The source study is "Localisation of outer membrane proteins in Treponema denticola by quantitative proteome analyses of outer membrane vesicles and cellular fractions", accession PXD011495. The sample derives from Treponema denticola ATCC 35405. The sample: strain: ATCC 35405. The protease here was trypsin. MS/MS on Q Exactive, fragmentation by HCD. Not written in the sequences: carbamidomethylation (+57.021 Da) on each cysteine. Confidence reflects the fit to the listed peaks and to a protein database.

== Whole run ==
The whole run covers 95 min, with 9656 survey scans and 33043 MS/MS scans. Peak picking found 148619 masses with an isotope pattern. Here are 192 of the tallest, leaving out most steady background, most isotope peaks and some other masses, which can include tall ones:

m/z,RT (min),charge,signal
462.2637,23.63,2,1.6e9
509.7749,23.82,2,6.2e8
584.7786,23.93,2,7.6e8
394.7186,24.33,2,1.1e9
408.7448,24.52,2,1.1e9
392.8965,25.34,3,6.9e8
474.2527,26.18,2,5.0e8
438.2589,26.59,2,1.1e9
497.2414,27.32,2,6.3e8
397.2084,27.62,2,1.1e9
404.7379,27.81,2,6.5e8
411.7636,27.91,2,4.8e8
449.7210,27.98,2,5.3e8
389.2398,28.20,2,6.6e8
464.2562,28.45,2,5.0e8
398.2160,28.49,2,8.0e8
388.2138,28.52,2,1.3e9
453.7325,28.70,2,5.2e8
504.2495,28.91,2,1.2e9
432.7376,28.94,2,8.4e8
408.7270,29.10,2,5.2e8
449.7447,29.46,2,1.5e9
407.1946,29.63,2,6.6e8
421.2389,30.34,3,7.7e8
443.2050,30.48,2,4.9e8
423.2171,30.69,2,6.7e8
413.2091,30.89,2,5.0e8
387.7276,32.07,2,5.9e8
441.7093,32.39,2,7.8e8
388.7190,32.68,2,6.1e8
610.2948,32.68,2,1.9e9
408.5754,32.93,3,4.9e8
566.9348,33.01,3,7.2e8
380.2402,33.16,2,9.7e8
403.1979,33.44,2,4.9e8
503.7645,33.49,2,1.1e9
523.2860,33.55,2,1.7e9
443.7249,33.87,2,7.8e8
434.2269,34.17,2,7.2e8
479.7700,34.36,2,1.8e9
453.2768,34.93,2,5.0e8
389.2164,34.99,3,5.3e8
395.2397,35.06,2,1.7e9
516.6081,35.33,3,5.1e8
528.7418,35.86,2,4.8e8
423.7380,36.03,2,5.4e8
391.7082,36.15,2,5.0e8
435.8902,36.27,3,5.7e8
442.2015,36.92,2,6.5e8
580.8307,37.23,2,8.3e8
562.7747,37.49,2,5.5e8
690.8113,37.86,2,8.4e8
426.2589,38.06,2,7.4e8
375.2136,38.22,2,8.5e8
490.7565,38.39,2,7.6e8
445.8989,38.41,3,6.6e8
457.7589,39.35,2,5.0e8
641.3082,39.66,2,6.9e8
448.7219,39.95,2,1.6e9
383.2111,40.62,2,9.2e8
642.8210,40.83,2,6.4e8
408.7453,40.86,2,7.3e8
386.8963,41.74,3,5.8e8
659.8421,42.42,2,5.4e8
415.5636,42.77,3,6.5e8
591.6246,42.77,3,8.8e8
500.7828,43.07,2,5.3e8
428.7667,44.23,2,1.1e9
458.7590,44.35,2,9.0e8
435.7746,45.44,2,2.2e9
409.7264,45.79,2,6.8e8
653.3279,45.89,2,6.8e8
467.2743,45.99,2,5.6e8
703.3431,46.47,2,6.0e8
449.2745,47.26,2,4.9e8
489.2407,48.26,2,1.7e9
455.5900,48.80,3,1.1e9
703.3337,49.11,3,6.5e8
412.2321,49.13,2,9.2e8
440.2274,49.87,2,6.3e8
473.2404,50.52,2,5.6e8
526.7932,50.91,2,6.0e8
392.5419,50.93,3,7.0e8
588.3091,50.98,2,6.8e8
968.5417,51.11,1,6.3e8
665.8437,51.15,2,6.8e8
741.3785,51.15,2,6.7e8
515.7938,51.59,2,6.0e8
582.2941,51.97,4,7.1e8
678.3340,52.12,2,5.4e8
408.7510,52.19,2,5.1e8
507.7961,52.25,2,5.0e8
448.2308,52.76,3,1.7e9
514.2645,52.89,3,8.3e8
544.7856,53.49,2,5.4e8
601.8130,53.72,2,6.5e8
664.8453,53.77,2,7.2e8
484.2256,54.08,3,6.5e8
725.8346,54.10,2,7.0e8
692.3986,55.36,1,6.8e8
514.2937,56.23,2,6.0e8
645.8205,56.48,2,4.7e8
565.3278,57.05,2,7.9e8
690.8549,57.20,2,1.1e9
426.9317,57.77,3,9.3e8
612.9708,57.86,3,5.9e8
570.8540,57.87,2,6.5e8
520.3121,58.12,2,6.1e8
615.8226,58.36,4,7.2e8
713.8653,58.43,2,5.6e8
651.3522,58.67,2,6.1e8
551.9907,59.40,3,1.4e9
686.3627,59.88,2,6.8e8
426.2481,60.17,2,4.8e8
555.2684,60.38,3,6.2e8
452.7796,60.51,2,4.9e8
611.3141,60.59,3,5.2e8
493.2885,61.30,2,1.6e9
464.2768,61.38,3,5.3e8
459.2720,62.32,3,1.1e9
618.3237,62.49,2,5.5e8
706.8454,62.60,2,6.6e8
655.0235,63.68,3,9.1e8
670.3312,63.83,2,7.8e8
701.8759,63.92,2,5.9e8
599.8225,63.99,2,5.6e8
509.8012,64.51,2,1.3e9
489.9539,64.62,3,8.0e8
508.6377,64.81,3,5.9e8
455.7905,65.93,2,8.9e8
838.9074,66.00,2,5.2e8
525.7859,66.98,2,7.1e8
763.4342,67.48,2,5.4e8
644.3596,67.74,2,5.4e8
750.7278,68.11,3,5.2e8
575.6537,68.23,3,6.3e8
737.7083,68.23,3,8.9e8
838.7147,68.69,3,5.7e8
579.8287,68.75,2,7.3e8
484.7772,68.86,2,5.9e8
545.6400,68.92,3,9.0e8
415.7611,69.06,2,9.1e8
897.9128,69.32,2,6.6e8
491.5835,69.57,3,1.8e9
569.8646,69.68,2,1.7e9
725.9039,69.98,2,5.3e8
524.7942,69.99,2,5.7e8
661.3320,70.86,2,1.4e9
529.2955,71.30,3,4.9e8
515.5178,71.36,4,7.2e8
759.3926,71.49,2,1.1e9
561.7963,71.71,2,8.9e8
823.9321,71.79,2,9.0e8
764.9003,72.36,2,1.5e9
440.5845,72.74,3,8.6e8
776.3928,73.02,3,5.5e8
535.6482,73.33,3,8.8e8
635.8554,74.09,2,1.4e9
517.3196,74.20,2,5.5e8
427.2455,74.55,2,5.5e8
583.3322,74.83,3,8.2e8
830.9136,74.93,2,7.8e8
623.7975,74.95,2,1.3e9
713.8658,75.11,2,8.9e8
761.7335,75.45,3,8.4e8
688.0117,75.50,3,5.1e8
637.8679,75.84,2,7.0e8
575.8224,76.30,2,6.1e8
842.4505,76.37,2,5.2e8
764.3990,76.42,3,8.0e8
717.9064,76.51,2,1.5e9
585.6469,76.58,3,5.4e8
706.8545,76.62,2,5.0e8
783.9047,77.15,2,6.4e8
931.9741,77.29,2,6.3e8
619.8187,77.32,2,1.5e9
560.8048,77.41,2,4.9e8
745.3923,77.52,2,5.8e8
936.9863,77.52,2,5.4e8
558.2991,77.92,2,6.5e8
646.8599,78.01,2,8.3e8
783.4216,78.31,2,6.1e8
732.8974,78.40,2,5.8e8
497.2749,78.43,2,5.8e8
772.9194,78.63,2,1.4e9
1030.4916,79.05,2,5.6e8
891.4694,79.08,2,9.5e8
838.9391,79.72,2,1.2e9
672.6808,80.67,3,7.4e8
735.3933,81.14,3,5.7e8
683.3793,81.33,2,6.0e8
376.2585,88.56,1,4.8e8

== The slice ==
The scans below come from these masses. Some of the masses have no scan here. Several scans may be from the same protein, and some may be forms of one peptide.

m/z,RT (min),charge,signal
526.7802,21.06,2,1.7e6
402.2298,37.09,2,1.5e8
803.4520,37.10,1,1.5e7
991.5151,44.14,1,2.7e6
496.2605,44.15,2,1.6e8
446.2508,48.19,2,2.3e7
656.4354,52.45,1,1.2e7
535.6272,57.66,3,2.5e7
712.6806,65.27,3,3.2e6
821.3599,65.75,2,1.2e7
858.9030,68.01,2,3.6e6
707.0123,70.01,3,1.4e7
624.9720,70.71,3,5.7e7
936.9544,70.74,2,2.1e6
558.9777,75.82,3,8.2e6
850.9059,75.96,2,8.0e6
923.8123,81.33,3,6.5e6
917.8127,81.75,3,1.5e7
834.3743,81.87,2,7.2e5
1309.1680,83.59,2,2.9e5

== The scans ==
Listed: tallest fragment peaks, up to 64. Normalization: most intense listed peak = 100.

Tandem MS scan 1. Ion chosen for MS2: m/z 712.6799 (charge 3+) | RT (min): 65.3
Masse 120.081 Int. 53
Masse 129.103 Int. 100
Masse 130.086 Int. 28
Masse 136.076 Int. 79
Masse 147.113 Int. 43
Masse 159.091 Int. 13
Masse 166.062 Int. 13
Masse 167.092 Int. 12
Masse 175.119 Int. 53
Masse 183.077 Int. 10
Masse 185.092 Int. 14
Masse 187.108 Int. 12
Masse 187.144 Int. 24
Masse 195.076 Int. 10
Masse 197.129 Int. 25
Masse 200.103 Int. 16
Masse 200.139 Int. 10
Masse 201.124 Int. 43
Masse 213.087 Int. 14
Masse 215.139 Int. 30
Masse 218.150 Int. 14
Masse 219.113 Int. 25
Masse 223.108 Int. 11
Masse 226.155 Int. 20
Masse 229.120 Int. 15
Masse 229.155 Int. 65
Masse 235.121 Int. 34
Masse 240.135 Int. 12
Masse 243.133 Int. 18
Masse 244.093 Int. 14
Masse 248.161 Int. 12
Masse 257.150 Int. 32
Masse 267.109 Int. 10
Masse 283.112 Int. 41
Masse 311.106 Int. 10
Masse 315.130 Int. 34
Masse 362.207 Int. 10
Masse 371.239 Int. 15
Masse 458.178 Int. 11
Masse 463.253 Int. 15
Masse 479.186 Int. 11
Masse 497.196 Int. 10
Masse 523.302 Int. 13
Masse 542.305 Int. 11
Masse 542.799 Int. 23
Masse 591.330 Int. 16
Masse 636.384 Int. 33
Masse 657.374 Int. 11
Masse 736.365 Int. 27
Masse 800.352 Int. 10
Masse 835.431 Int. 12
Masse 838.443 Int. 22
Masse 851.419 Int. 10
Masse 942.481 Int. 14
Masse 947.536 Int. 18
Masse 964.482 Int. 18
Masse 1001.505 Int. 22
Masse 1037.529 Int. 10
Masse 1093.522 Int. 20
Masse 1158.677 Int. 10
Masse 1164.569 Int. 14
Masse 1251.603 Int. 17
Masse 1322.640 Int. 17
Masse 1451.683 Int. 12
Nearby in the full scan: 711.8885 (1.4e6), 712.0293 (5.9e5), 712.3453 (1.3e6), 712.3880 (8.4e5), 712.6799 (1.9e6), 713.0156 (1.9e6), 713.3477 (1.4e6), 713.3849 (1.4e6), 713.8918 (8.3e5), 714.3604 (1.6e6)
Possible peptides:
- M(ox)YFSVDNPKEFANITNTK isolated at M+1 | 0.85
Source protein: Tetracenomycin polyketide synthesis O-methyltransferase TcmP, putative (TDE_0301, Q73QZ2)
Annotation:
120.081  imm F
129.103  y1-H2O
130.086  y1-NH3
136.076  imm Y
147.113  y1
248.161  y2
283.112  a2
311.106  b2
362.207  y3
458.178  b3
463.253  y4
1037.529  y9

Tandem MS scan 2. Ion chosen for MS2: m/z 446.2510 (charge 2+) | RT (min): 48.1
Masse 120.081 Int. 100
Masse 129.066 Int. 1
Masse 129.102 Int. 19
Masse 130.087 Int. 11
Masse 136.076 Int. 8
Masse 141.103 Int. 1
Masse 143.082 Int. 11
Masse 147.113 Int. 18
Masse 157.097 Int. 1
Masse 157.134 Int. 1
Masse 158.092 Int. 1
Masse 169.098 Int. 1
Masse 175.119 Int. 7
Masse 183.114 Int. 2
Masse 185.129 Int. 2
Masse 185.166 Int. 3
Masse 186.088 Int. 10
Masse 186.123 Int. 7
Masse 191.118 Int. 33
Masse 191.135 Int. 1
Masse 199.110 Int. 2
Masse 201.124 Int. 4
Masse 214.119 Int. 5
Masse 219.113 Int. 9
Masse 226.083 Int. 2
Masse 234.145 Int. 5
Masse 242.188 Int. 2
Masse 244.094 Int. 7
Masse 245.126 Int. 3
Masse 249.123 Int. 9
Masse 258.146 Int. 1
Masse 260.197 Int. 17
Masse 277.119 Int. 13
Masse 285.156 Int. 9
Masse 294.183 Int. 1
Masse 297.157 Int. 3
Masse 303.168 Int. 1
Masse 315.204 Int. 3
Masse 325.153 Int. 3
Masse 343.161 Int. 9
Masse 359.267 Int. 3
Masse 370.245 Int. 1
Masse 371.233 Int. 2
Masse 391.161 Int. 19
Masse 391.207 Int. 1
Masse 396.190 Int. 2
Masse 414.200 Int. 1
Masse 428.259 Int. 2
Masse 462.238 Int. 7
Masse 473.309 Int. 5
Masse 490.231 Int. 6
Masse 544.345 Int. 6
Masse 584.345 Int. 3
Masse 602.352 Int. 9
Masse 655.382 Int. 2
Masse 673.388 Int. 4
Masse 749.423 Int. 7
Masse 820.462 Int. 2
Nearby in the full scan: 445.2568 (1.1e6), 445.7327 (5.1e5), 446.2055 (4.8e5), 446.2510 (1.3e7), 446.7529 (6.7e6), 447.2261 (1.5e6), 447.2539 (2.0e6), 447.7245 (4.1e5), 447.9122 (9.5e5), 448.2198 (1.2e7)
Possible peptides:
- AAFENVIK | 0.99
Source protein: DUF4375 domain-containing protein (TDE_0555, Q73Q88)
Annotation:
120.081  imm F
129.102  y1-H2O
130.087  y1-NH3
143.082  b2
147.113  y1
186.123  int NV-CO
191.118  int AF-CO
214.119  int NV
219.113  int AF
226.083  int EN-H2O
242.188  y2-H2O
244.094  int EN
249.123  int FE-CO
260.197  y2
277.119  int FE
325.153  int ENV-H2O
343.161  int ENV
359.267  y3
391.161  int FEN
473.309  y4
490.231  int FENV
584.345  y5-H2O
602.352  y5
749.423  y6
820.462  y7

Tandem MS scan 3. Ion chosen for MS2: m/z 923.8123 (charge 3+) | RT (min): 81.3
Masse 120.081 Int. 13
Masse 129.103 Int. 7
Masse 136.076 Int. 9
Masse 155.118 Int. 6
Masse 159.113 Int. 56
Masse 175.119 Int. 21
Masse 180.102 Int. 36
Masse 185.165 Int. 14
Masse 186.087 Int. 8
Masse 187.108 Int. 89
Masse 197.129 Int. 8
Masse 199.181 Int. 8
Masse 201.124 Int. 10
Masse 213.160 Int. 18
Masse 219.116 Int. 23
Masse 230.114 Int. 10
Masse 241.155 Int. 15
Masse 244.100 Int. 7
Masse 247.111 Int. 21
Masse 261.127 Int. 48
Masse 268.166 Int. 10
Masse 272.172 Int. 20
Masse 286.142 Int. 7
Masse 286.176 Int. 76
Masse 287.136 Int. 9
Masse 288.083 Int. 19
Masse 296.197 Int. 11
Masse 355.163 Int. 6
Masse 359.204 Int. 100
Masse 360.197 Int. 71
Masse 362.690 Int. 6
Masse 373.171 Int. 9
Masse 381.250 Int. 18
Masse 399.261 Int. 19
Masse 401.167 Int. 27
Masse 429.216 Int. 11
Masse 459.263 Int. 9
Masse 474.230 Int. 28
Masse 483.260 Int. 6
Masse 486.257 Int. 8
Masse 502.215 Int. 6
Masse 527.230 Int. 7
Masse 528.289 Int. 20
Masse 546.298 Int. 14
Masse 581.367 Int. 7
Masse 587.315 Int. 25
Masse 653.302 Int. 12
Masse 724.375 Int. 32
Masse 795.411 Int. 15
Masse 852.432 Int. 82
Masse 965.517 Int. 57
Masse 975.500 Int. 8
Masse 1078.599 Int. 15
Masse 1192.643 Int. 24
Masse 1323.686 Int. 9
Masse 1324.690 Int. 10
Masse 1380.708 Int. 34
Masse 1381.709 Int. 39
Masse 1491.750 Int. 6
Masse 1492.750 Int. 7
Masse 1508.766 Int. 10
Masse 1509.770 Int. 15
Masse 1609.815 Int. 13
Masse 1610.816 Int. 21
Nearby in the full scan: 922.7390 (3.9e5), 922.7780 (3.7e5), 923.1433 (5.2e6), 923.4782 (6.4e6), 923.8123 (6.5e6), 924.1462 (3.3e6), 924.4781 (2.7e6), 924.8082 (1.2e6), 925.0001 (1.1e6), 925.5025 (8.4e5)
Possible peptides:
- SVVLM(ox)VLGDDITQGMNIIGAHIDSPR isolated at M+2 | 0.99
Source protein: M18 family aminopeptidase (TDE_2589, Q73K28)
Annotation:
159.113  a2
175.119  y1
185.165  int VL-CO
186.087  int QG
187.108  b2
213.160  int VL
219.116  int M(ox)V-CO
230.114  int TQ
247.111  int M(ox)V
261.127  int LM(ox)
268.166  b3-H2O
272.172  y2
286.142  int LGD
286.176  b3
287.136  int TQG
288.083  int GDD
359.204  y3
360.197  int VLM(ox)
362.690  y6++
381.250  b4-H2O
399.261  b4
401.167  int LGDD
459.263  int VVLM(ox)
474.230  y4
483.260  y9++
528.289  b5-H2O
546.298  b5
581.367  b6-CH4SO
587.315  y5
724.375  y6
795.411  y7
852.432  y8
965.517  y9
1078.599  y10
1192.643  y11
1323.686  y12
1324.690  y12 isotope
1380.708  y13
1381.709  y13 isotope
1491.750  y14-NH3
1492.750  y14-NH3 isotope
1508.766  y14
1509.770  y14 isotope
1609.815  y15
1610.816  y15 isotope

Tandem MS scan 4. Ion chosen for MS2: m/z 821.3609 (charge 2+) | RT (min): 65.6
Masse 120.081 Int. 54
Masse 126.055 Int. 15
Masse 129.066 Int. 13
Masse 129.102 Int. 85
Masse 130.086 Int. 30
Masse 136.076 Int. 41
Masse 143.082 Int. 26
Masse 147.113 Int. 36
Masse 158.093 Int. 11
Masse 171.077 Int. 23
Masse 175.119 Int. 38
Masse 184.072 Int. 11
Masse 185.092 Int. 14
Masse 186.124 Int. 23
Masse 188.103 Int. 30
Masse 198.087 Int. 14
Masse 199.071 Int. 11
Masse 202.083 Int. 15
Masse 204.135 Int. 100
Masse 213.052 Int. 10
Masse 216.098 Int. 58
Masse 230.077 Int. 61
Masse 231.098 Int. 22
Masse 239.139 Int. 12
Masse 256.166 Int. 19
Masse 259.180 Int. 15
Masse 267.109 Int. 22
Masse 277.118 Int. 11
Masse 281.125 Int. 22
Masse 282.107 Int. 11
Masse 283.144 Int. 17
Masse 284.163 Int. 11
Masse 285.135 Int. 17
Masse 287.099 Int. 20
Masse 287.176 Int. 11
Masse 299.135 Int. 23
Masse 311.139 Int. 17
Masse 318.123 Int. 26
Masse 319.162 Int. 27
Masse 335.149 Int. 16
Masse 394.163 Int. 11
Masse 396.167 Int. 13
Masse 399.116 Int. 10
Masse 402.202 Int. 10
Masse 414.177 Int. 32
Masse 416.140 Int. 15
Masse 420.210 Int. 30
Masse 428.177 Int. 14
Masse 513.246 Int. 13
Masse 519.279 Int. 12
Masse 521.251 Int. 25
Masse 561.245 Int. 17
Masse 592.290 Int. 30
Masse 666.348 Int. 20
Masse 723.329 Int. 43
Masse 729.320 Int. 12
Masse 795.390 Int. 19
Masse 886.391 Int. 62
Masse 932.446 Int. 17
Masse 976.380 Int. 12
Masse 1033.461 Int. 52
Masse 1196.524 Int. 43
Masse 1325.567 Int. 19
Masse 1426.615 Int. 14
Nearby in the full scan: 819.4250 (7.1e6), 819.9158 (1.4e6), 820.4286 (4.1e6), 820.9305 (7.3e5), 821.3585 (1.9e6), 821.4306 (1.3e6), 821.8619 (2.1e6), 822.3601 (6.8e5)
Possible peptides:
- NTTEYFYMASVCR | 0.99
Source protein: Tetracenomycin polyketide synthesis O-methyltransferase TcmP, putative (TDE_0301, Q73QZ2)
Annotation:
120.081  imm F
136.076  imm Y
158.093  y1-NH3
175.119  y1
188.103  a2
198.087  b2-H2O
199.071  b2-NH3
216.098  b2
299.135  b3-H2O
318.123  y2-NH3
335.149  y2
394.163  int TEY
428.177  b4-H2O
521.251  y4
592.290  y5
723.329  y6
886.391  y7
1033.461  y8
1196.524  y9
1325.567  y10
1426.615  y11

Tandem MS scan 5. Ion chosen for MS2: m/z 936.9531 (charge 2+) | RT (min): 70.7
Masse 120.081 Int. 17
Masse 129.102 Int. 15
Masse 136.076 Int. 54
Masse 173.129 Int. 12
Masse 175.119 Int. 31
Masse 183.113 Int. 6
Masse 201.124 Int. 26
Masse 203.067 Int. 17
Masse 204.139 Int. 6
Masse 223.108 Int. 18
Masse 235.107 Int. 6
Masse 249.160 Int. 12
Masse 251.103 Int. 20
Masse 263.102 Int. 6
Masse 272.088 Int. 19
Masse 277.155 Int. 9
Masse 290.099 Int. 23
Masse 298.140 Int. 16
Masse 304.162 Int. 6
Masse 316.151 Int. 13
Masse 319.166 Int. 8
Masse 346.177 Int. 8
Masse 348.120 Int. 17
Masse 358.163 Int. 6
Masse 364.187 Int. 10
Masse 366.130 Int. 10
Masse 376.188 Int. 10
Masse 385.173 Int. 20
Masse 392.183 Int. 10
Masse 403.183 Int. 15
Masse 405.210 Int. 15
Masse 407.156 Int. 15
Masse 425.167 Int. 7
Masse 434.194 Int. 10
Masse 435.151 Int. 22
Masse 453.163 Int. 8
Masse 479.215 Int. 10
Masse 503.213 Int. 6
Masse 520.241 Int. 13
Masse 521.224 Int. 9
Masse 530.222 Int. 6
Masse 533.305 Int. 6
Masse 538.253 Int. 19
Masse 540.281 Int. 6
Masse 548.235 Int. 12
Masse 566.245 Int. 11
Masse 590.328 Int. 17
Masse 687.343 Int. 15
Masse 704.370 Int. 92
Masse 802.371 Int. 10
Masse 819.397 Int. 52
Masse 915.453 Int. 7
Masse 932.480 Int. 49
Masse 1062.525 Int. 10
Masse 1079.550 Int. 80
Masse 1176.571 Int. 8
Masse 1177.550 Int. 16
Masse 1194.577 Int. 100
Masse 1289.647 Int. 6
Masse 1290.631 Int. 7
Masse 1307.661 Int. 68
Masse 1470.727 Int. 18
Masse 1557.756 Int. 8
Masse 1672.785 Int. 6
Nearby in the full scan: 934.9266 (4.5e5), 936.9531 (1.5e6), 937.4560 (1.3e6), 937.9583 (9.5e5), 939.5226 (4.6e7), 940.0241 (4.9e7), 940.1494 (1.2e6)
Possible peptides:
- LSDSYLDFLDNGKTER | 0.99
Source protein: M18 family aminopeptidase (TDE_2589, Q73K28)
Annotation:
120.081  imm F
136.076  imm Y
173.129  a2
175.119  y1
183.113  b2-H2O
201.124  b2
203.067  int SD
223.108  int SY-CO
235.107  int DF-CO
249.160  int YL-CO
251.103  int SY
263.102  int DF
272.088  int SDS-H2O
277.155  int YL
290.099  int SDS
298.140  b3-H2O
304.162  y2
316.151  b3
346.177  int SYL-H2O
348.120  int DSY-H2O
364.187  int SYL
366.130  int DSY
376.188  int LDF
385.173  b4-H2O
392.183  int YLD
403.183  b4
405.210  y3
453.163  int SDSY
479.215  int DSYL
533.305  y4
538.253  a5
540.281  y9++
548.235  b5-H2O
566.245  b5
590.328  y5
687.343  y6-NH3
704.370  y6
802.371  y7-NH3
819.397  y7
915.453  y8-NH3
932.480  y8
1062.525  y9-NH3
1079.550  y9
1176.571  y10-H2O
1177.550  y10-NH3
1194.577  y10
1289.647  y11-H2O
1290.631  y11-NH3
1307.661  y11
1470.727  y12
1557.756  y13
1672.785  y14

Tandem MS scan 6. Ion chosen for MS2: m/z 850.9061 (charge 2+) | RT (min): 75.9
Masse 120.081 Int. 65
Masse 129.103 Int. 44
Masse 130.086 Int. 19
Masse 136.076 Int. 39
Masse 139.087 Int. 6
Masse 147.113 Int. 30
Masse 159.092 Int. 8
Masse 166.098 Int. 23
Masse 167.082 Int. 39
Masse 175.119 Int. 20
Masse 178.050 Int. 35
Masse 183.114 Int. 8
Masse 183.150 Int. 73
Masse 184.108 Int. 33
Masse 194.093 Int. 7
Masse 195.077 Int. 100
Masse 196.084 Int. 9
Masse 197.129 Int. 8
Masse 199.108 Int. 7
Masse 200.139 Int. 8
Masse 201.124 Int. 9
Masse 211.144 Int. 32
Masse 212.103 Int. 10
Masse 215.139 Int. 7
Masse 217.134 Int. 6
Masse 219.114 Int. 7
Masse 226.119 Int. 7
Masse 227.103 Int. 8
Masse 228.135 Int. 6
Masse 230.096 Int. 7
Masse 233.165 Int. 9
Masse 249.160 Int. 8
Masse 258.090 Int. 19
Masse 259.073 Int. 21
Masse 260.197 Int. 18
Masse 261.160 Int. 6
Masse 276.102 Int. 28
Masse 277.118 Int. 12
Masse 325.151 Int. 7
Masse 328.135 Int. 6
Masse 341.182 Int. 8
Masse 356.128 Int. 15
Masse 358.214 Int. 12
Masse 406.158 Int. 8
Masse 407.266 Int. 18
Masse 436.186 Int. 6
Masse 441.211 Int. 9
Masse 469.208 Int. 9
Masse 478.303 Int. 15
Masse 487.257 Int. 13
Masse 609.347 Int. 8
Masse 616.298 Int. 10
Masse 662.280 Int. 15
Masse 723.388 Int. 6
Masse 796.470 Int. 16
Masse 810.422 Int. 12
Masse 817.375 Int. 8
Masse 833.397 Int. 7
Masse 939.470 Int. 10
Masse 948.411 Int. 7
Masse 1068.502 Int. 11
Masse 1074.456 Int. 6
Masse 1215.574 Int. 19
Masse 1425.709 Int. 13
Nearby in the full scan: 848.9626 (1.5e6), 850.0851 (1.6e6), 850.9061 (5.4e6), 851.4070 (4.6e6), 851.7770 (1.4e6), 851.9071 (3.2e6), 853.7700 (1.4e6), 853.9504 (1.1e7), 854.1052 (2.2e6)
Possible peptides:
- QM(ox)PLFEESNMAFLK | 0.99
Source protein: M18 family aminopeptidase (TDE_2589, Q73K28)
Annotation:
120.081  imm F
129.103  y1-H2O
130.086  y1-NH3
147.113  y1
212.103  b2-CH4SO
258.090  b2-H2O
259.073  b2-NH3
260.197  y2
276.102  b2
356.128  b3-NH3
358.214  int PLF
406.158  int FEE
407.266  y3
469.208  b4-NH3
478.303  y4
487.257  int PLFE
609.347  y5
616.298  int PLFEE
723.388  y6
810.422  y7
939.470  y8
1068.502  y9
1074.456  b9-H2O
1215.574  y10
1425.709  y12

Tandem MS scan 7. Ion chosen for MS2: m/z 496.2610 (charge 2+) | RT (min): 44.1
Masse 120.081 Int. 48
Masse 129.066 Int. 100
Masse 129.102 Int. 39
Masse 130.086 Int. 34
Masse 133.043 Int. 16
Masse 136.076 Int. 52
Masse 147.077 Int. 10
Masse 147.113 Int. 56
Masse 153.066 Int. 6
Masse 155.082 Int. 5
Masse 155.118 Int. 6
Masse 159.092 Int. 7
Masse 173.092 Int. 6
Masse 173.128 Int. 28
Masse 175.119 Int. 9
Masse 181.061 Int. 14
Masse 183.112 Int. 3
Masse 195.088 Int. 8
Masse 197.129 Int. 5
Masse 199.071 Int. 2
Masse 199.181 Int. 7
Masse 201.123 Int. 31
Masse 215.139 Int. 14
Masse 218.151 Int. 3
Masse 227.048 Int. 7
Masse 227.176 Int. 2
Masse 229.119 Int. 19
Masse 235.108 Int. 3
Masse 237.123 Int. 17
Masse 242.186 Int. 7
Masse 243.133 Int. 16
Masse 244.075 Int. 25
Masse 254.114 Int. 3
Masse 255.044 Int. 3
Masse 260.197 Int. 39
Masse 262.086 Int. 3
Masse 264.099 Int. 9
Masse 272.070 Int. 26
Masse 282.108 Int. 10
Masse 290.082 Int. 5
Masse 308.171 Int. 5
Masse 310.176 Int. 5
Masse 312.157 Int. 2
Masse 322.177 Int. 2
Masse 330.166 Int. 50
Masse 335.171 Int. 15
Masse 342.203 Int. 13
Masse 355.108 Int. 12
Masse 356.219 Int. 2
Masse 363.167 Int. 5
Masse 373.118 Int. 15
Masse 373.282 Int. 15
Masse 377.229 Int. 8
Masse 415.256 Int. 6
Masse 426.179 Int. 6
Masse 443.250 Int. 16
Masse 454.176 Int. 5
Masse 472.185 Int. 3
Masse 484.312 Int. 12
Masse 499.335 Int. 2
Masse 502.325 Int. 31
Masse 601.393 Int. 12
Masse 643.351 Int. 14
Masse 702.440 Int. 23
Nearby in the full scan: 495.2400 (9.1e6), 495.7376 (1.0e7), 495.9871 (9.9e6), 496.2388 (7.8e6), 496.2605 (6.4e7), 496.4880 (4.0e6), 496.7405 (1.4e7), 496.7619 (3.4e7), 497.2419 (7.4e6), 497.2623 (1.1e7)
Possible peptides:
- ECTVEIIK | 0.99
Source protein: M18 family aminopeptidase (TDE_2589, Q73K28)
Annotation:
129.102  y1-H2O
130.086  y1-NH3
133.043  imm C(cam)
147.113  y1
242.186  y2-H2O
260.197  y2
262.086  a2
272.070  b2-H2O
290.082  b2
312.157  int TVE-H2O
330.166  int TVE
342.203  int VEI
356.219  int EII
373.118  b3-H2O
373.282  y3
443.250  int TVEI
472.185  b4-H2O
484.312  y4-H2O
502.325  y4
601.393  y5
702.440  y6

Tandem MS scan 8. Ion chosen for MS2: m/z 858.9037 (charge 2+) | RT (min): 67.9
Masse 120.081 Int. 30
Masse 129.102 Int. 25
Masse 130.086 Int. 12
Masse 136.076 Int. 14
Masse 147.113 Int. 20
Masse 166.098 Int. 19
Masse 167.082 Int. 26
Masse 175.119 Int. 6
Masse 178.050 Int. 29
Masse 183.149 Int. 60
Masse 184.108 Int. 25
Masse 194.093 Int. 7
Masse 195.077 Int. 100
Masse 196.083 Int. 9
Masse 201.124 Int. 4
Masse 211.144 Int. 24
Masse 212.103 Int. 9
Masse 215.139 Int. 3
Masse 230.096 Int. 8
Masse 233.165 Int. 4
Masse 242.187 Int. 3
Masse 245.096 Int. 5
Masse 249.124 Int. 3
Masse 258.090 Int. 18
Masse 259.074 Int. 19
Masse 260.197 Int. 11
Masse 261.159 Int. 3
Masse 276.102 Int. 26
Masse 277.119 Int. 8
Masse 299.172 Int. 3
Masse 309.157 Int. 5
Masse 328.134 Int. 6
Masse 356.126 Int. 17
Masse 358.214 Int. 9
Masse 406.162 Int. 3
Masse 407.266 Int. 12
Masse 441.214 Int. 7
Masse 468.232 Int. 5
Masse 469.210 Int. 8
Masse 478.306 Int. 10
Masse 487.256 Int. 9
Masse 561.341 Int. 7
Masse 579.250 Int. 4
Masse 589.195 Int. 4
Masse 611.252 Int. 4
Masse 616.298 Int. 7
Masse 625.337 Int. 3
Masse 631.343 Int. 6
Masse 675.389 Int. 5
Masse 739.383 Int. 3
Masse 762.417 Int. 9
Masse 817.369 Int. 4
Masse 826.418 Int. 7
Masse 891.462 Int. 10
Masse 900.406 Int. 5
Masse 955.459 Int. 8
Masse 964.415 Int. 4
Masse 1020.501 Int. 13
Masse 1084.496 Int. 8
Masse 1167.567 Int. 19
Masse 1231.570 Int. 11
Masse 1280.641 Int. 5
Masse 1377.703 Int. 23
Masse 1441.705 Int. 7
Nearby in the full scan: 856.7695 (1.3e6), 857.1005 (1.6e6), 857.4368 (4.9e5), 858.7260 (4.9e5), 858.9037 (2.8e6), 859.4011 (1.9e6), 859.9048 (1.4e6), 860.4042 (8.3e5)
Against scan 6, this peptide measures about 16.00 Da heavier. The peaks in common include scan 6's b2, y1, y2, y3 and y4. Shifted by that mass: scan 6's y5 to 625.337, y6 to 739.383, y7 to 826.418, y8 to 955.459, y9 to 1084.496.
Possible peptides:
- QM(ox)PLFEESNM(ox)AFLK | 0.99
Source protein: M18 family aminopeptidase (TDE_2589, Q73K28)
Annotation:
120.081  imm F
129.102  y1-H2O
130.086  y1-NH3
147.113  y1
212.103  b2-CH4SO
242.187  y2-H2O
258.090  b2-H2O
259.074  b2-NH3
260.197  y2
276.102  b2
309.157  b3-CH4SO
356.126  b3-NH3
358.214  int PLF
406.162  int FEE
407.266  y3
468.232  b4-H2O
469.210  b4-NH3
478.306  y4
487.256  int PLFE
561.341  y5-CH4SO
616.298  int PLFEE
625.337  y5
675.389  y6-CH4SO
739.383  y6
762.417  y7-CH4SO
826.418  y7
891.462  y8-CH4SO
955.459  y8
1020.501  y9-CH4SO
1084.496  y9
1167.567  y10-CH4SO
1231.570  y10
1377.703  y12-CH4SO
1441.705  y12

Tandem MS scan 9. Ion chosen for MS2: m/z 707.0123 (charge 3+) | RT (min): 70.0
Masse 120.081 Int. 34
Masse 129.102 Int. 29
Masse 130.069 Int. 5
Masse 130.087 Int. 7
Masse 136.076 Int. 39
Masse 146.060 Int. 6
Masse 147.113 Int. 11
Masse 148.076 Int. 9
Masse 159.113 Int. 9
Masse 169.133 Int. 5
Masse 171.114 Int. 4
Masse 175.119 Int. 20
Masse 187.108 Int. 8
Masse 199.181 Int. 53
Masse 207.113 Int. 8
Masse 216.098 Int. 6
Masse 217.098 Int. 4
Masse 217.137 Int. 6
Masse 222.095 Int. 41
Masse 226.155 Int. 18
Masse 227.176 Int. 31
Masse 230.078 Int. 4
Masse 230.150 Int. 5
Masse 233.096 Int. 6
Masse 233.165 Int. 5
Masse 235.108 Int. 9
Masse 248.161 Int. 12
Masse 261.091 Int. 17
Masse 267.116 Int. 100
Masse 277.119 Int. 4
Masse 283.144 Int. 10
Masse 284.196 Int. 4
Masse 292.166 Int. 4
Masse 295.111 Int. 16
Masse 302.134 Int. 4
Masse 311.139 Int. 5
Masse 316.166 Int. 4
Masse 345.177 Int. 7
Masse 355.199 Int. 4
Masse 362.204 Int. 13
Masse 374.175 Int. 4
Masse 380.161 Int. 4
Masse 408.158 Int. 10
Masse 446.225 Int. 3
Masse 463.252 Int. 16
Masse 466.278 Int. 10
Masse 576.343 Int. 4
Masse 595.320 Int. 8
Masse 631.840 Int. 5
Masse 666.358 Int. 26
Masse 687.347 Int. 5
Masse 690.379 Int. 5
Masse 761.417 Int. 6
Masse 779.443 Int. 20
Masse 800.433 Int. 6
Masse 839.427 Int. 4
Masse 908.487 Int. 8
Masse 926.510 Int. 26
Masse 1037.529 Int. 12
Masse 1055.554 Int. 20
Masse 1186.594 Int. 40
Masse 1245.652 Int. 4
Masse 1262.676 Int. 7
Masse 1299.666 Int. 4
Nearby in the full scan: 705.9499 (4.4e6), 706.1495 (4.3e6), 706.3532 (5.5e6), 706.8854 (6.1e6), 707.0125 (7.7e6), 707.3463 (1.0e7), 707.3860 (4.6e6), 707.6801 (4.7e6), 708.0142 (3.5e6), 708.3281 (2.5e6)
Possible peptides:
- MYFSVDNPKEFANITNTK | 0.99
Source protein: Tetracenomycin polyketide synthesis O-methyltransferase TcmP, putative (TDE_0301, Q73QZ2)
Annotation:
120.081  imm F
129.102  y1-H2O
130.087  y1-NH3
136.076  imm Y
147.113  y1
230.150  y2-H2O
248.161  y2
267.116  a2
295.111  b2
302.134  int SVD
345.177  y3-NH3
355.199  int PKE
362.204  y3
446.225  y4-NH3
463.252  y4
631.840  y11++
687.347  int PKEFAN
690.379  y6
761.417  y7
839.427  y15++
908.487  y8
1037.529  y9
1245.652  y11-NH3
1262.676  y11

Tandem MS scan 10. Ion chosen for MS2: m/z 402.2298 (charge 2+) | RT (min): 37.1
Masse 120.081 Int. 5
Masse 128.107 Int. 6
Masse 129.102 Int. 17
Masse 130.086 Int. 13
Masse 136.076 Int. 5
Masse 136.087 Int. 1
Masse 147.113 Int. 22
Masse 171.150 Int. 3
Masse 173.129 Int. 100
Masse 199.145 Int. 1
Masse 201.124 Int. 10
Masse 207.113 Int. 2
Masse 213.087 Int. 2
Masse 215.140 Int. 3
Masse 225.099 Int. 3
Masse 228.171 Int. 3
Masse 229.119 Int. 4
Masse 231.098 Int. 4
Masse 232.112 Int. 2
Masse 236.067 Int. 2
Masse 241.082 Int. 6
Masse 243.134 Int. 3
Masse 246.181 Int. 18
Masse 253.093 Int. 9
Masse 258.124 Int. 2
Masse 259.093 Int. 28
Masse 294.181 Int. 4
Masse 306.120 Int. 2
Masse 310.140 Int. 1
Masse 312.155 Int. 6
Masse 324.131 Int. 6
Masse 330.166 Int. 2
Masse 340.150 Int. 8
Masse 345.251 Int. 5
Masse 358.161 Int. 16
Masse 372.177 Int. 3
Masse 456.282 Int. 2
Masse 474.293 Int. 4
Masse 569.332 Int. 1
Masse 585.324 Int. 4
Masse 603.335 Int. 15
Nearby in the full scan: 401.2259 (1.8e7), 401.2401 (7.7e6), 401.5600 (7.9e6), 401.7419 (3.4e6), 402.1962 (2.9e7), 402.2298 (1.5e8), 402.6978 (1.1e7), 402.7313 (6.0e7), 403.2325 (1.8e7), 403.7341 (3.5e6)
Possible peptides:
- SLEEVVK | 0.99
Source protein: M18 family aminopeptidase (TDE_2589, Q73K28)
Annotation:
129.102  y1-H2O
130.086  y1-NH3
147.113  y1
171.150  int VV-CO
173.129  a2
199.145  int VV
201.124  b2
215.140  int LE-CO
228.171  y2-H2O
229.119  int EV
231.098  int EE-CO
241.082  int EE-H2O
243.134  int LE
246.181  y2
259.093  int EE
312.155  b3-H2O
330.166  b3
340.150  int EEV-H2O
345.251  y3
358.161  int EEV
372.177  int LEE
456.282  y4-H2O
474.293  y4
585.324  y5-H2O
603.335  y5

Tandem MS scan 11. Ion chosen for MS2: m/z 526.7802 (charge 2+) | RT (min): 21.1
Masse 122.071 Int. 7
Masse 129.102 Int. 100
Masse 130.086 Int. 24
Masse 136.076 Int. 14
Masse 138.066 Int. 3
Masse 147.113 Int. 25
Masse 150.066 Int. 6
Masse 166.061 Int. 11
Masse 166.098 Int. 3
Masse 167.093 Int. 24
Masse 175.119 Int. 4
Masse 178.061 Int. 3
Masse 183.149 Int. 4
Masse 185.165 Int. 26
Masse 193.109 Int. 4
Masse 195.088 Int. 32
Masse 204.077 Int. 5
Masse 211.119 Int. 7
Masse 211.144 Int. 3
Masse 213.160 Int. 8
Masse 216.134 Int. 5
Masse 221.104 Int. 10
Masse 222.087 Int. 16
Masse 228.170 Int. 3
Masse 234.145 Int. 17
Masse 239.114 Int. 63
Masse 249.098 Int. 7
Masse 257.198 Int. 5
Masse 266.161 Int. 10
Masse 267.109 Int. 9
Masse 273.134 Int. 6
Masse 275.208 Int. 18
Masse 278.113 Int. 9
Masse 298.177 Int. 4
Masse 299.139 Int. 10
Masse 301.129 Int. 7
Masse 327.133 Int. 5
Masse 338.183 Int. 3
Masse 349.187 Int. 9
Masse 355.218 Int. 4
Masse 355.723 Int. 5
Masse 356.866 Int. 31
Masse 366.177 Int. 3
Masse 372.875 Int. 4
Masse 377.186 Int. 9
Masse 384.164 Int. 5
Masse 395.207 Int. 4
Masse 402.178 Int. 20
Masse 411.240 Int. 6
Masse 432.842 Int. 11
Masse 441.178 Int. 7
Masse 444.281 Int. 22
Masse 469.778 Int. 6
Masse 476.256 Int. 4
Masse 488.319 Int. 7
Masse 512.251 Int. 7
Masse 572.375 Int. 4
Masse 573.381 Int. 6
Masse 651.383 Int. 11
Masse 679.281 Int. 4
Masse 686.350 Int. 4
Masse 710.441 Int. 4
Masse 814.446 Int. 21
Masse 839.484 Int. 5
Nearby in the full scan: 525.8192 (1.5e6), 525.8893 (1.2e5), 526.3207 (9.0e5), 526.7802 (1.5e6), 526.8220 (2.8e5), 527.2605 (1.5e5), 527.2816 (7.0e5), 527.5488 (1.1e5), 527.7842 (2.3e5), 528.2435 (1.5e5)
Possible peptides:
- THYYGGVKK | 0.99
Source protein: M18 family aminopeptidase (TDE_2589, Q73K28)
Annotation:
129.102  y1-H2O
130.086  y1-NH3
136.076  imm Y
147.113  y1
211.119  a2
221.104  b2-H2O
239.114  b2
257.198  y2-H2O
275.208  y2
278.113  int YGG
384.164  b3-H2O
402.178  b3
441.178  int YYGG
476.256  y8++
488.319  y5
651.383  y6
679.281  b6
814.446  y7

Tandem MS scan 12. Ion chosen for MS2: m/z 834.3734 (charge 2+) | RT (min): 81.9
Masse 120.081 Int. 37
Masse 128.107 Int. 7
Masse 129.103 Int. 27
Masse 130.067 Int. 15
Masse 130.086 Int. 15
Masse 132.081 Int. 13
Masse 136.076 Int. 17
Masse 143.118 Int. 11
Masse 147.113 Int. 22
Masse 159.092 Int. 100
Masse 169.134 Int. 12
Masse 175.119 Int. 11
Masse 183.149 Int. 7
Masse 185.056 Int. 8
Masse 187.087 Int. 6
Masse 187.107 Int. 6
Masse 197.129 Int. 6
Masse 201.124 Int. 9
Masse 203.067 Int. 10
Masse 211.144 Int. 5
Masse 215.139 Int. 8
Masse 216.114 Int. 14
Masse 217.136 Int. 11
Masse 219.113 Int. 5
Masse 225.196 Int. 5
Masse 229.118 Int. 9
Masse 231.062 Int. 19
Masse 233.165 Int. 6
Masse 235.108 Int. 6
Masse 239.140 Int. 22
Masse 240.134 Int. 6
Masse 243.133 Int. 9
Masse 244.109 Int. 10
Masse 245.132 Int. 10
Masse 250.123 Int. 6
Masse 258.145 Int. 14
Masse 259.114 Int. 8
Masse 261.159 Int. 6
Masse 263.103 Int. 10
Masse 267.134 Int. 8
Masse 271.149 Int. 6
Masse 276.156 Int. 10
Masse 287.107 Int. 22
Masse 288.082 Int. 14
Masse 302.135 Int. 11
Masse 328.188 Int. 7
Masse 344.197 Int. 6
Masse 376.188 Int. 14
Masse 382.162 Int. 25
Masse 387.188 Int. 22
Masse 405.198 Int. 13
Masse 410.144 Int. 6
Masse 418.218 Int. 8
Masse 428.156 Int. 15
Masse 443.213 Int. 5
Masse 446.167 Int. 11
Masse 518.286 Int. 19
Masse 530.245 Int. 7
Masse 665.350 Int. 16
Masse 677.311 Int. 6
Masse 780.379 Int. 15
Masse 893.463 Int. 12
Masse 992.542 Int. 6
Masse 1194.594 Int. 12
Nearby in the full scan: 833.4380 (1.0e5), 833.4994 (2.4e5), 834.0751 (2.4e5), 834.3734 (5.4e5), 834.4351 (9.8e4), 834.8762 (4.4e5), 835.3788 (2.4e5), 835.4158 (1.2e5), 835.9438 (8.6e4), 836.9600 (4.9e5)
Possible peptides:
- DDGWSDVIDFIEEK | 0.99
Source protein: DUF4375 domain-containing protein (TDE_0555, Q73Q88)
Annotation:
120.081  imm F
129.103  y1-H2O
130.086  y1-NH3
147.113  y1
159.092  imm W
201.124  int ID-CO
203.067  a2
215.139  int IE-CO
216.114  int GW-CO
229.118  int ID
231.062  b2
233.165  int FI-CO
235.108  int DF-CO
243.133  int IE
244.109  int GW
258.145  y2-H2O
261.159  int FI
263.103  int DF
276.156  y2
288.082  b3
302.135  int SDV
328.188  int DVI
376.188  int IDF
387.188  y3-H2O
405.198  y3
443.213  int DVID
446.167  int DGWS
518.286  y4
665.350  y5
780.379  y6
893.463  y7
1194.594  y10

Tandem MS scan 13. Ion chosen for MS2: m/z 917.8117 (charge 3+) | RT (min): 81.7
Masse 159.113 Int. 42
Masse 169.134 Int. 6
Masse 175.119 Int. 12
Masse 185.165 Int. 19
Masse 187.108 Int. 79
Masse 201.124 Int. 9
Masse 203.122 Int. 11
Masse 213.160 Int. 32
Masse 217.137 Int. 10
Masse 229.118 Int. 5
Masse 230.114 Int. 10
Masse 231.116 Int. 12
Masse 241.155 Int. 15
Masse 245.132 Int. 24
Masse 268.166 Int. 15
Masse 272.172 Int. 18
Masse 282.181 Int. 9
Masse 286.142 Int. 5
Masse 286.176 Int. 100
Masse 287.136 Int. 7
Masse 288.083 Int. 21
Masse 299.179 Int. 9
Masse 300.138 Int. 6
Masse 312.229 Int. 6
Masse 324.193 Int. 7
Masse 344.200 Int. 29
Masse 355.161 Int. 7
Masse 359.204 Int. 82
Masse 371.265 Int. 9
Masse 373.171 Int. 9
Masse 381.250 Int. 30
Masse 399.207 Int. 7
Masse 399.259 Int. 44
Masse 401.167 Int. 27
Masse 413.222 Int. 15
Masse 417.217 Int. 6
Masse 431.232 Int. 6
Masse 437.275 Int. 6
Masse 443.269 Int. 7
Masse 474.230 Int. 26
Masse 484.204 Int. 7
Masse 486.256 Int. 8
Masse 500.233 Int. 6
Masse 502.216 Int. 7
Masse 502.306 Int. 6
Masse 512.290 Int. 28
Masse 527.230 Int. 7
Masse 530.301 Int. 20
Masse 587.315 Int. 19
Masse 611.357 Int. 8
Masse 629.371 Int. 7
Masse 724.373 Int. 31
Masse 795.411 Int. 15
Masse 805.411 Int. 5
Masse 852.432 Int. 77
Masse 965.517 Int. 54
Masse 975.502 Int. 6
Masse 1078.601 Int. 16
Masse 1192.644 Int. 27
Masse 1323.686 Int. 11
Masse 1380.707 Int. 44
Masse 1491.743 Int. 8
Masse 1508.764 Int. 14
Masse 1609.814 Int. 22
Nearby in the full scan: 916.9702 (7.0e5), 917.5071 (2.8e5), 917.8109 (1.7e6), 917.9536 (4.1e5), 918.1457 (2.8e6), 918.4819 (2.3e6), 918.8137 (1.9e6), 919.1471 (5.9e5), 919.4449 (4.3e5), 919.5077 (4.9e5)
Possible peptides:
- SVVLMVLGDDITQGMNIIGAHIDSPR | 0.99
Source protein: M18 family aminopeptidase (TDE_2589, Q73K28)
Annotation:
159.113  a2
175.119  y1
185.165  int VL-CO
187.108  b2
201.124  int DI-CO
203.122  int MV-CO
213.160  int VL
217.137  int LM-CO
229.118  int DI
230.114  int TQ
231.116  int MV
245.132  int LM
268.166  b3-H2O
272.172  y2
286.142  int LGD
286.176  b3
287.136  int TQG
288.083  int GDD
312.229  int VVL
344.200  int VLM
359.204  y3
371.265  a4
381.250  b4-H2O
399.259  b4
401.167  int LGDD
443.269  int VVLM
474.230  y4
502.306  a5
512.290  b5-H2O
530.301  b5
587.315  y5
611.357  b6-H2O
629.371  b6
724.373  y6
795.411  y7
805.411  y15++
852.432  y8
965.517  y9
1078.601  y10
1192.644  y11
1323.686  y12
1380.707  y13
1491.743  y14-NH3
1508.764  y14
1609.814  y15

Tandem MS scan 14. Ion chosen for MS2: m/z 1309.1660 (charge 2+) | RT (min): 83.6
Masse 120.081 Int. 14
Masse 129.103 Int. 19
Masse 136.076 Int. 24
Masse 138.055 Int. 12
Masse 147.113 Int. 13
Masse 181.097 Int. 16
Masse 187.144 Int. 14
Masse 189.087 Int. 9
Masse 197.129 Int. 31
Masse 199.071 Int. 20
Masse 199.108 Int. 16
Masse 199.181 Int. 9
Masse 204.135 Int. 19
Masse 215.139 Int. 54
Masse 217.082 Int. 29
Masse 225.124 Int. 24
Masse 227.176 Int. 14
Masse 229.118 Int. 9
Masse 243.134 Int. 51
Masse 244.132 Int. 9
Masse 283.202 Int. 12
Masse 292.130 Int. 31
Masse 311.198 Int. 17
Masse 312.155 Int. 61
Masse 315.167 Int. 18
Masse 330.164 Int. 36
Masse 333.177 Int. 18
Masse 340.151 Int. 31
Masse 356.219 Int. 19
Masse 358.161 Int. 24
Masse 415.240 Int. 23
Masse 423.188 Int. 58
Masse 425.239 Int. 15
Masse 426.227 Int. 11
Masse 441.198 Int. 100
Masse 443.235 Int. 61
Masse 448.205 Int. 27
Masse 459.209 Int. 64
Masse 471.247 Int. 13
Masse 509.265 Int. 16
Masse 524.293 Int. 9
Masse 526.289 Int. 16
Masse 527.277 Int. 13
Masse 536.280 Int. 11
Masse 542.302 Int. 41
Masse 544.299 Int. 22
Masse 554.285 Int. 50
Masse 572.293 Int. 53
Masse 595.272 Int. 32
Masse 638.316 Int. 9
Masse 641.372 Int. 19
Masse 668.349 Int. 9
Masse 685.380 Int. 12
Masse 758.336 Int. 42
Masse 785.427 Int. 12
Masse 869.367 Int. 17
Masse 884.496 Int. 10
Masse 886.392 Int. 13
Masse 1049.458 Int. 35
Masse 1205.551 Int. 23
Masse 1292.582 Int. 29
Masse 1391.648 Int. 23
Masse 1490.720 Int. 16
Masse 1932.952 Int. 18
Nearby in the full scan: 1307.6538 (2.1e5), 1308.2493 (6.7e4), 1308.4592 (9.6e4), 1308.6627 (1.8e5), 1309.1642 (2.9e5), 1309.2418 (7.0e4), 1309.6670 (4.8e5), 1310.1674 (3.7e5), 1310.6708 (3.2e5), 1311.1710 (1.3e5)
Possible peptides:
- EIDTLLPTMIVVSGVYQYFDEGK | 0.99
Source protein: Tetracenomycin polyketide synthesis O-methyltransferase TcmP, putative (TDE_0301, Q73QZ2)
Annotation:
120.081  imm F
129.103  y1-H2O
136.076  imm Y
147.113  y1
181.097  int PT-H2O
189.087  int DT-CO
199.071  int DT-H2O
199.108  int PT
199.181  int LL-CO
204.135  y2
215.139  a2
217.082  int DT
225.124  b2-H2O
227.176  int LL
229.118  int ID
243.134  b2
292.130  int YQ
315.167  y3-H2O
330.164  a3
333.177  y3
340.151  b3-H2O
358.161  b3
441.198  b4-H2O
443.235  int LPTM
448.205  y4
459.209  b4
542.302  int PTMIV
544.299  a5
554.285  b5-H2O
572.293  b5
595.272  y5
641.372  int PTMIVV
685.380  b6
758.336  y6
869.367  y7-NH3
886.392  y7
1049.458  y8
1205.551  y10
1292.582  y11
1391.648  y12
1490.720  y13
1932.952  y17

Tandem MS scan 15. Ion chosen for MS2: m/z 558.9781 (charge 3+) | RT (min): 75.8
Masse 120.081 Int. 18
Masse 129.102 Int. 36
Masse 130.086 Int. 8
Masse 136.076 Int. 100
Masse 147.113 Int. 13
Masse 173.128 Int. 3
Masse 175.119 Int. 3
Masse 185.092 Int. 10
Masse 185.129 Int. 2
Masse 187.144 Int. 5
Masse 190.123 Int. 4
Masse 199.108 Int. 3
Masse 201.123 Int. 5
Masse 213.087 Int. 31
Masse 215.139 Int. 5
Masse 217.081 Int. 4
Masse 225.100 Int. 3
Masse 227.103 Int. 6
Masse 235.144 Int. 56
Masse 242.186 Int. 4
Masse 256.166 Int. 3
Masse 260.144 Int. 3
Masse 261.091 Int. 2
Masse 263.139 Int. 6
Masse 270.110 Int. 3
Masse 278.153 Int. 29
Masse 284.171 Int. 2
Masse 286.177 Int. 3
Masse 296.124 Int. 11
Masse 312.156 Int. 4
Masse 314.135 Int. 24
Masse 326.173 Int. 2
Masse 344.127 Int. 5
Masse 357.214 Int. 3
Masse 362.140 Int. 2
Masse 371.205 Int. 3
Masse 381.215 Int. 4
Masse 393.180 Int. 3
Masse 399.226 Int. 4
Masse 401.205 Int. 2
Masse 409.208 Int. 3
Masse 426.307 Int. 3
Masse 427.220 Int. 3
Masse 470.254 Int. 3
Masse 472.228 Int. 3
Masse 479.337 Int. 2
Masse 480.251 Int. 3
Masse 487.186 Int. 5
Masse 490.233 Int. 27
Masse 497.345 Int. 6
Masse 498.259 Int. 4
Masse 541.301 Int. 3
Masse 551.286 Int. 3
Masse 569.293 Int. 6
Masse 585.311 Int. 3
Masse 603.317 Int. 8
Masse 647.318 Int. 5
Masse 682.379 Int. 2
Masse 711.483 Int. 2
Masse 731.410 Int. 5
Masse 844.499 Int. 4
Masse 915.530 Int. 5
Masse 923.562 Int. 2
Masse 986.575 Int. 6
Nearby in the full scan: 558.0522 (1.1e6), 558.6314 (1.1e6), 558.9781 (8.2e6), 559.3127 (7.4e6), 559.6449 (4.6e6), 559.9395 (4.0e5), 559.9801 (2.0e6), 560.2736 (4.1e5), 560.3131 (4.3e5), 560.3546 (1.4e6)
Possible peptides:
- YVPDTLAALKLPDMK | 0.99
Source protein: DUF4375 domain-containing protein (TDE_0555, Q73Q88)
Annotation:
129.102  y1-H2O
130.086  y1-NH3
136.076  imm Y
147.113  y1
185.092  int PD-CO
185.129  int LA
187.144  int TL-CO
213.087  int PD
215.139  int TL
217.081  int DT
235.144  a2
242.186  int LK
256.166  int LAA
260.144  y2-H2O
263.139  b2
278.153  y2
286.177  int TLA
296.124  int PDT-H2O
312.156  int VPD
314.135  int PDT
326.173  int LPD
344.127  int PDM
357.214  int TLAA
393.180  y3
401.205  int DTLA
426.307  int ALKL
427.220  int PDTL
472.228  y4-H2O
490.233  y4
498.259  int PDTLA
569.293  int PDTLAA
585.311  y5-H2O
603.317  y5
731.410  y6
844.499  y7
915.530  y8
986.575  y9

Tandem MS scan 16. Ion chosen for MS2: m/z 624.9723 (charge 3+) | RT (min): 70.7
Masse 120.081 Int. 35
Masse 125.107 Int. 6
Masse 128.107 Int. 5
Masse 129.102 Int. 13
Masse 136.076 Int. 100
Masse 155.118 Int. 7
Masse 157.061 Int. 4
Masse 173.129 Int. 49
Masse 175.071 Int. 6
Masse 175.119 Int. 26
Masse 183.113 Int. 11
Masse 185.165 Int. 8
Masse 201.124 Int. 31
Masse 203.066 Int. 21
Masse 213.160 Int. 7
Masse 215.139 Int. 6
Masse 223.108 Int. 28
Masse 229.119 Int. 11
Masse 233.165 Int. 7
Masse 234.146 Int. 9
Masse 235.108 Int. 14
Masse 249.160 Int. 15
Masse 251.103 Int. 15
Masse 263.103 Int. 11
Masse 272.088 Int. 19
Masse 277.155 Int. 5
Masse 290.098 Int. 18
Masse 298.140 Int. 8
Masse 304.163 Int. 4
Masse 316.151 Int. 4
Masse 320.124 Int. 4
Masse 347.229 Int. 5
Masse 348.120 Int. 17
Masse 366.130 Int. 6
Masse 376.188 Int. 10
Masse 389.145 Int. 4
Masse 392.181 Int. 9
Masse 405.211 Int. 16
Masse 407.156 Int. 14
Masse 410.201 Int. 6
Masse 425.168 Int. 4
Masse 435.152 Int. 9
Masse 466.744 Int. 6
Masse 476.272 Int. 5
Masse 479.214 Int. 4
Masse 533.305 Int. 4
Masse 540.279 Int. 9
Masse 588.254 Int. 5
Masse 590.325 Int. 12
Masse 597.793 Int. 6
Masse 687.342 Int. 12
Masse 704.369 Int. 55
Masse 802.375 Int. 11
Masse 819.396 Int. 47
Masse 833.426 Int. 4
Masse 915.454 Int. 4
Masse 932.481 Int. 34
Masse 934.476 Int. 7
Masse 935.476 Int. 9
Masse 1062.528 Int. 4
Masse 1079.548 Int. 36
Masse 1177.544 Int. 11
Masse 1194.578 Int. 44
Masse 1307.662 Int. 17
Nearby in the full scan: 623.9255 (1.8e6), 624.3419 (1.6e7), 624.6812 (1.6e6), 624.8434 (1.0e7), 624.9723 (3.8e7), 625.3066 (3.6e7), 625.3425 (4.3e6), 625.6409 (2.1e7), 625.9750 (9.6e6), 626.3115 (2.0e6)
The same neutral mass as scan 5, at another charge and at about the same time. Recurring here: that scan's y5, y6, y7, y8, y9, y9++, y10 and y11.
Possible peptides:
- LSDSYLDFLDNGKTER | 0.99
Source protein: M18 family aminopeptidase (TDE_2589, Q73K28)
Annotation:
120.081  imm F
136.076  imm Y
173.129  a2
175.071  int SD-CO
175.119  y1
183.113  b2-H2O
201.124  b2
203.066  int SD
223.108  int SY-CO
229.119  int LD
235.108  int DF-CO
249.160  int YL-CO
251.103  int SY
263.103  int DF
272.088  int SDS-H2O
277.155  int YL
290.098  int SDS
298.140  b3-H2O
304.163  y2
316.151  b3
348.120  int DSY-H2O
366.130  int DSY
376.188  int LDF
392.181  int YLD
405.211  y3
410.201  y7++
466.744  y8++
479.214  int DSYL
533.305  y4
540.279  y9++
590.325  y5
597.793  y10++
687.342  y6-NH3
704.369  y6
802.375  y7-NH3
819.396  y7
915.454  y8-NH3
932.481  y8
1062.528  y9-NH3
1079.548  y9
1177.544  y10-NH3
1194.578  y10
1307.662  y11

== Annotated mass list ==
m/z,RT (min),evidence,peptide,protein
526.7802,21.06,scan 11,THYYGGVKK,M18 family aminopeptidase (Q73K28)
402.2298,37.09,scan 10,SLEEVVK,M18 family aminopeptidase (Q73K28)
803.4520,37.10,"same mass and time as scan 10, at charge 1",SLEEVVK,M18 family aminopeptidase (Q73K28)
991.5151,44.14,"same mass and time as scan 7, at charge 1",ECTVEIIK,M18 family aminopeptidase (Q73K28)
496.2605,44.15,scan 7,ECTVEIIK,M18 family aminopeptidase (Q73K28)
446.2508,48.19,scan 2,AAFENVIK,DUF4375 domain-containing protein (Q73Q88)
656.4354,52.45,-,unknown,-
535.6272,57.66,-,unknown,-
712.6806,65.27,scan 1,M(ox)YFSVDNPKEFANITNTK isolated at M+1,"Tetracenomycin polyketide synthesis O-methyltransferase TcmP, putative (Q73QZ2)"
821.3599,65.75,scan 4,NTTEYFYMASVCR,"Tetracenomycin polyketide synthesis O-methyltransferase TcmP, putative (Q73QZ2)"
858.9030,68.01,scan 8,QM(ox)PLFEESNM(ox)AFLK,M18 family aminopeptidase (Q73K28)
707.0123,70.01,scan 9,MYFSVDNPKEFANITNTK,"Tetracenomycin polyketide synthesis O-methyltransferase TcmP, putative (Q73QZ2)"
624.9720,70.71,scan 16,LSDSYLDFLDNGKTER,M18 family aminopeptidase (Q73K28)
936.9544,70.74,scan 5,LSDSYLDFLDNGKTER,M18 family aminopeptidase (Q73K28)
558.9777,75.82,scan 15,YVPDTLAALKLPDMK,DUF4375 domain-containing protein (Q73Q88)
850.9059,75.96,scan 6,QM(ox)PLFEESNMAFLK,M18 family aminopeptidase (Q73K28)
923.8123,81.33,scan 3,SVVLM(ox)VLGDDITQGMNIIGAHIDSPR isolated at M+2,M18 family aminopeptidase (Q73K28)
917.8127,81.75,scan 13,SVVLMVLGDDITQGMNIIGAHIDSPR,M18 family aminopeptidase (Q73K28)
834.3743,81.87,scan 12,DDGWSDVIDFIEEK,DUF4375 domain-containing protein (Q73Q88)
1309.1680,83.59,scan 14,EIDTLLPTMIVVSGVYQYFDEGK,"Tetracenomycin polyketide synthesis O-methyltransferase TcmP, putative (Q73QZ2)"

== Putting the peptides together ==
- Scans 1, 4, 9 and 14: 3 peptides of Tetracenomycin polyketide synthesis O-methyltransferase TcmP, putative (TDE_0301, Q73QZ2). These scans cover residues 52-64, 142-164 and 208-225 of its 267 residues.
- Scans 2, 12 and 15: 3 peptides of DUF4375 domain-containing protein (TDE_0555, Q73Q88). These scans cover residues 74-96 and 165-178 of its 179 residues.
- Scans 3, 5, 6, 7, 8, 10, 11, 13 and 16: 6 peptides of M18 family aminopeptidase (TDE_2589, Q73K28). These scans cover residues 25-48, 57-63, 81-106 and 111-133 of its 468 residues.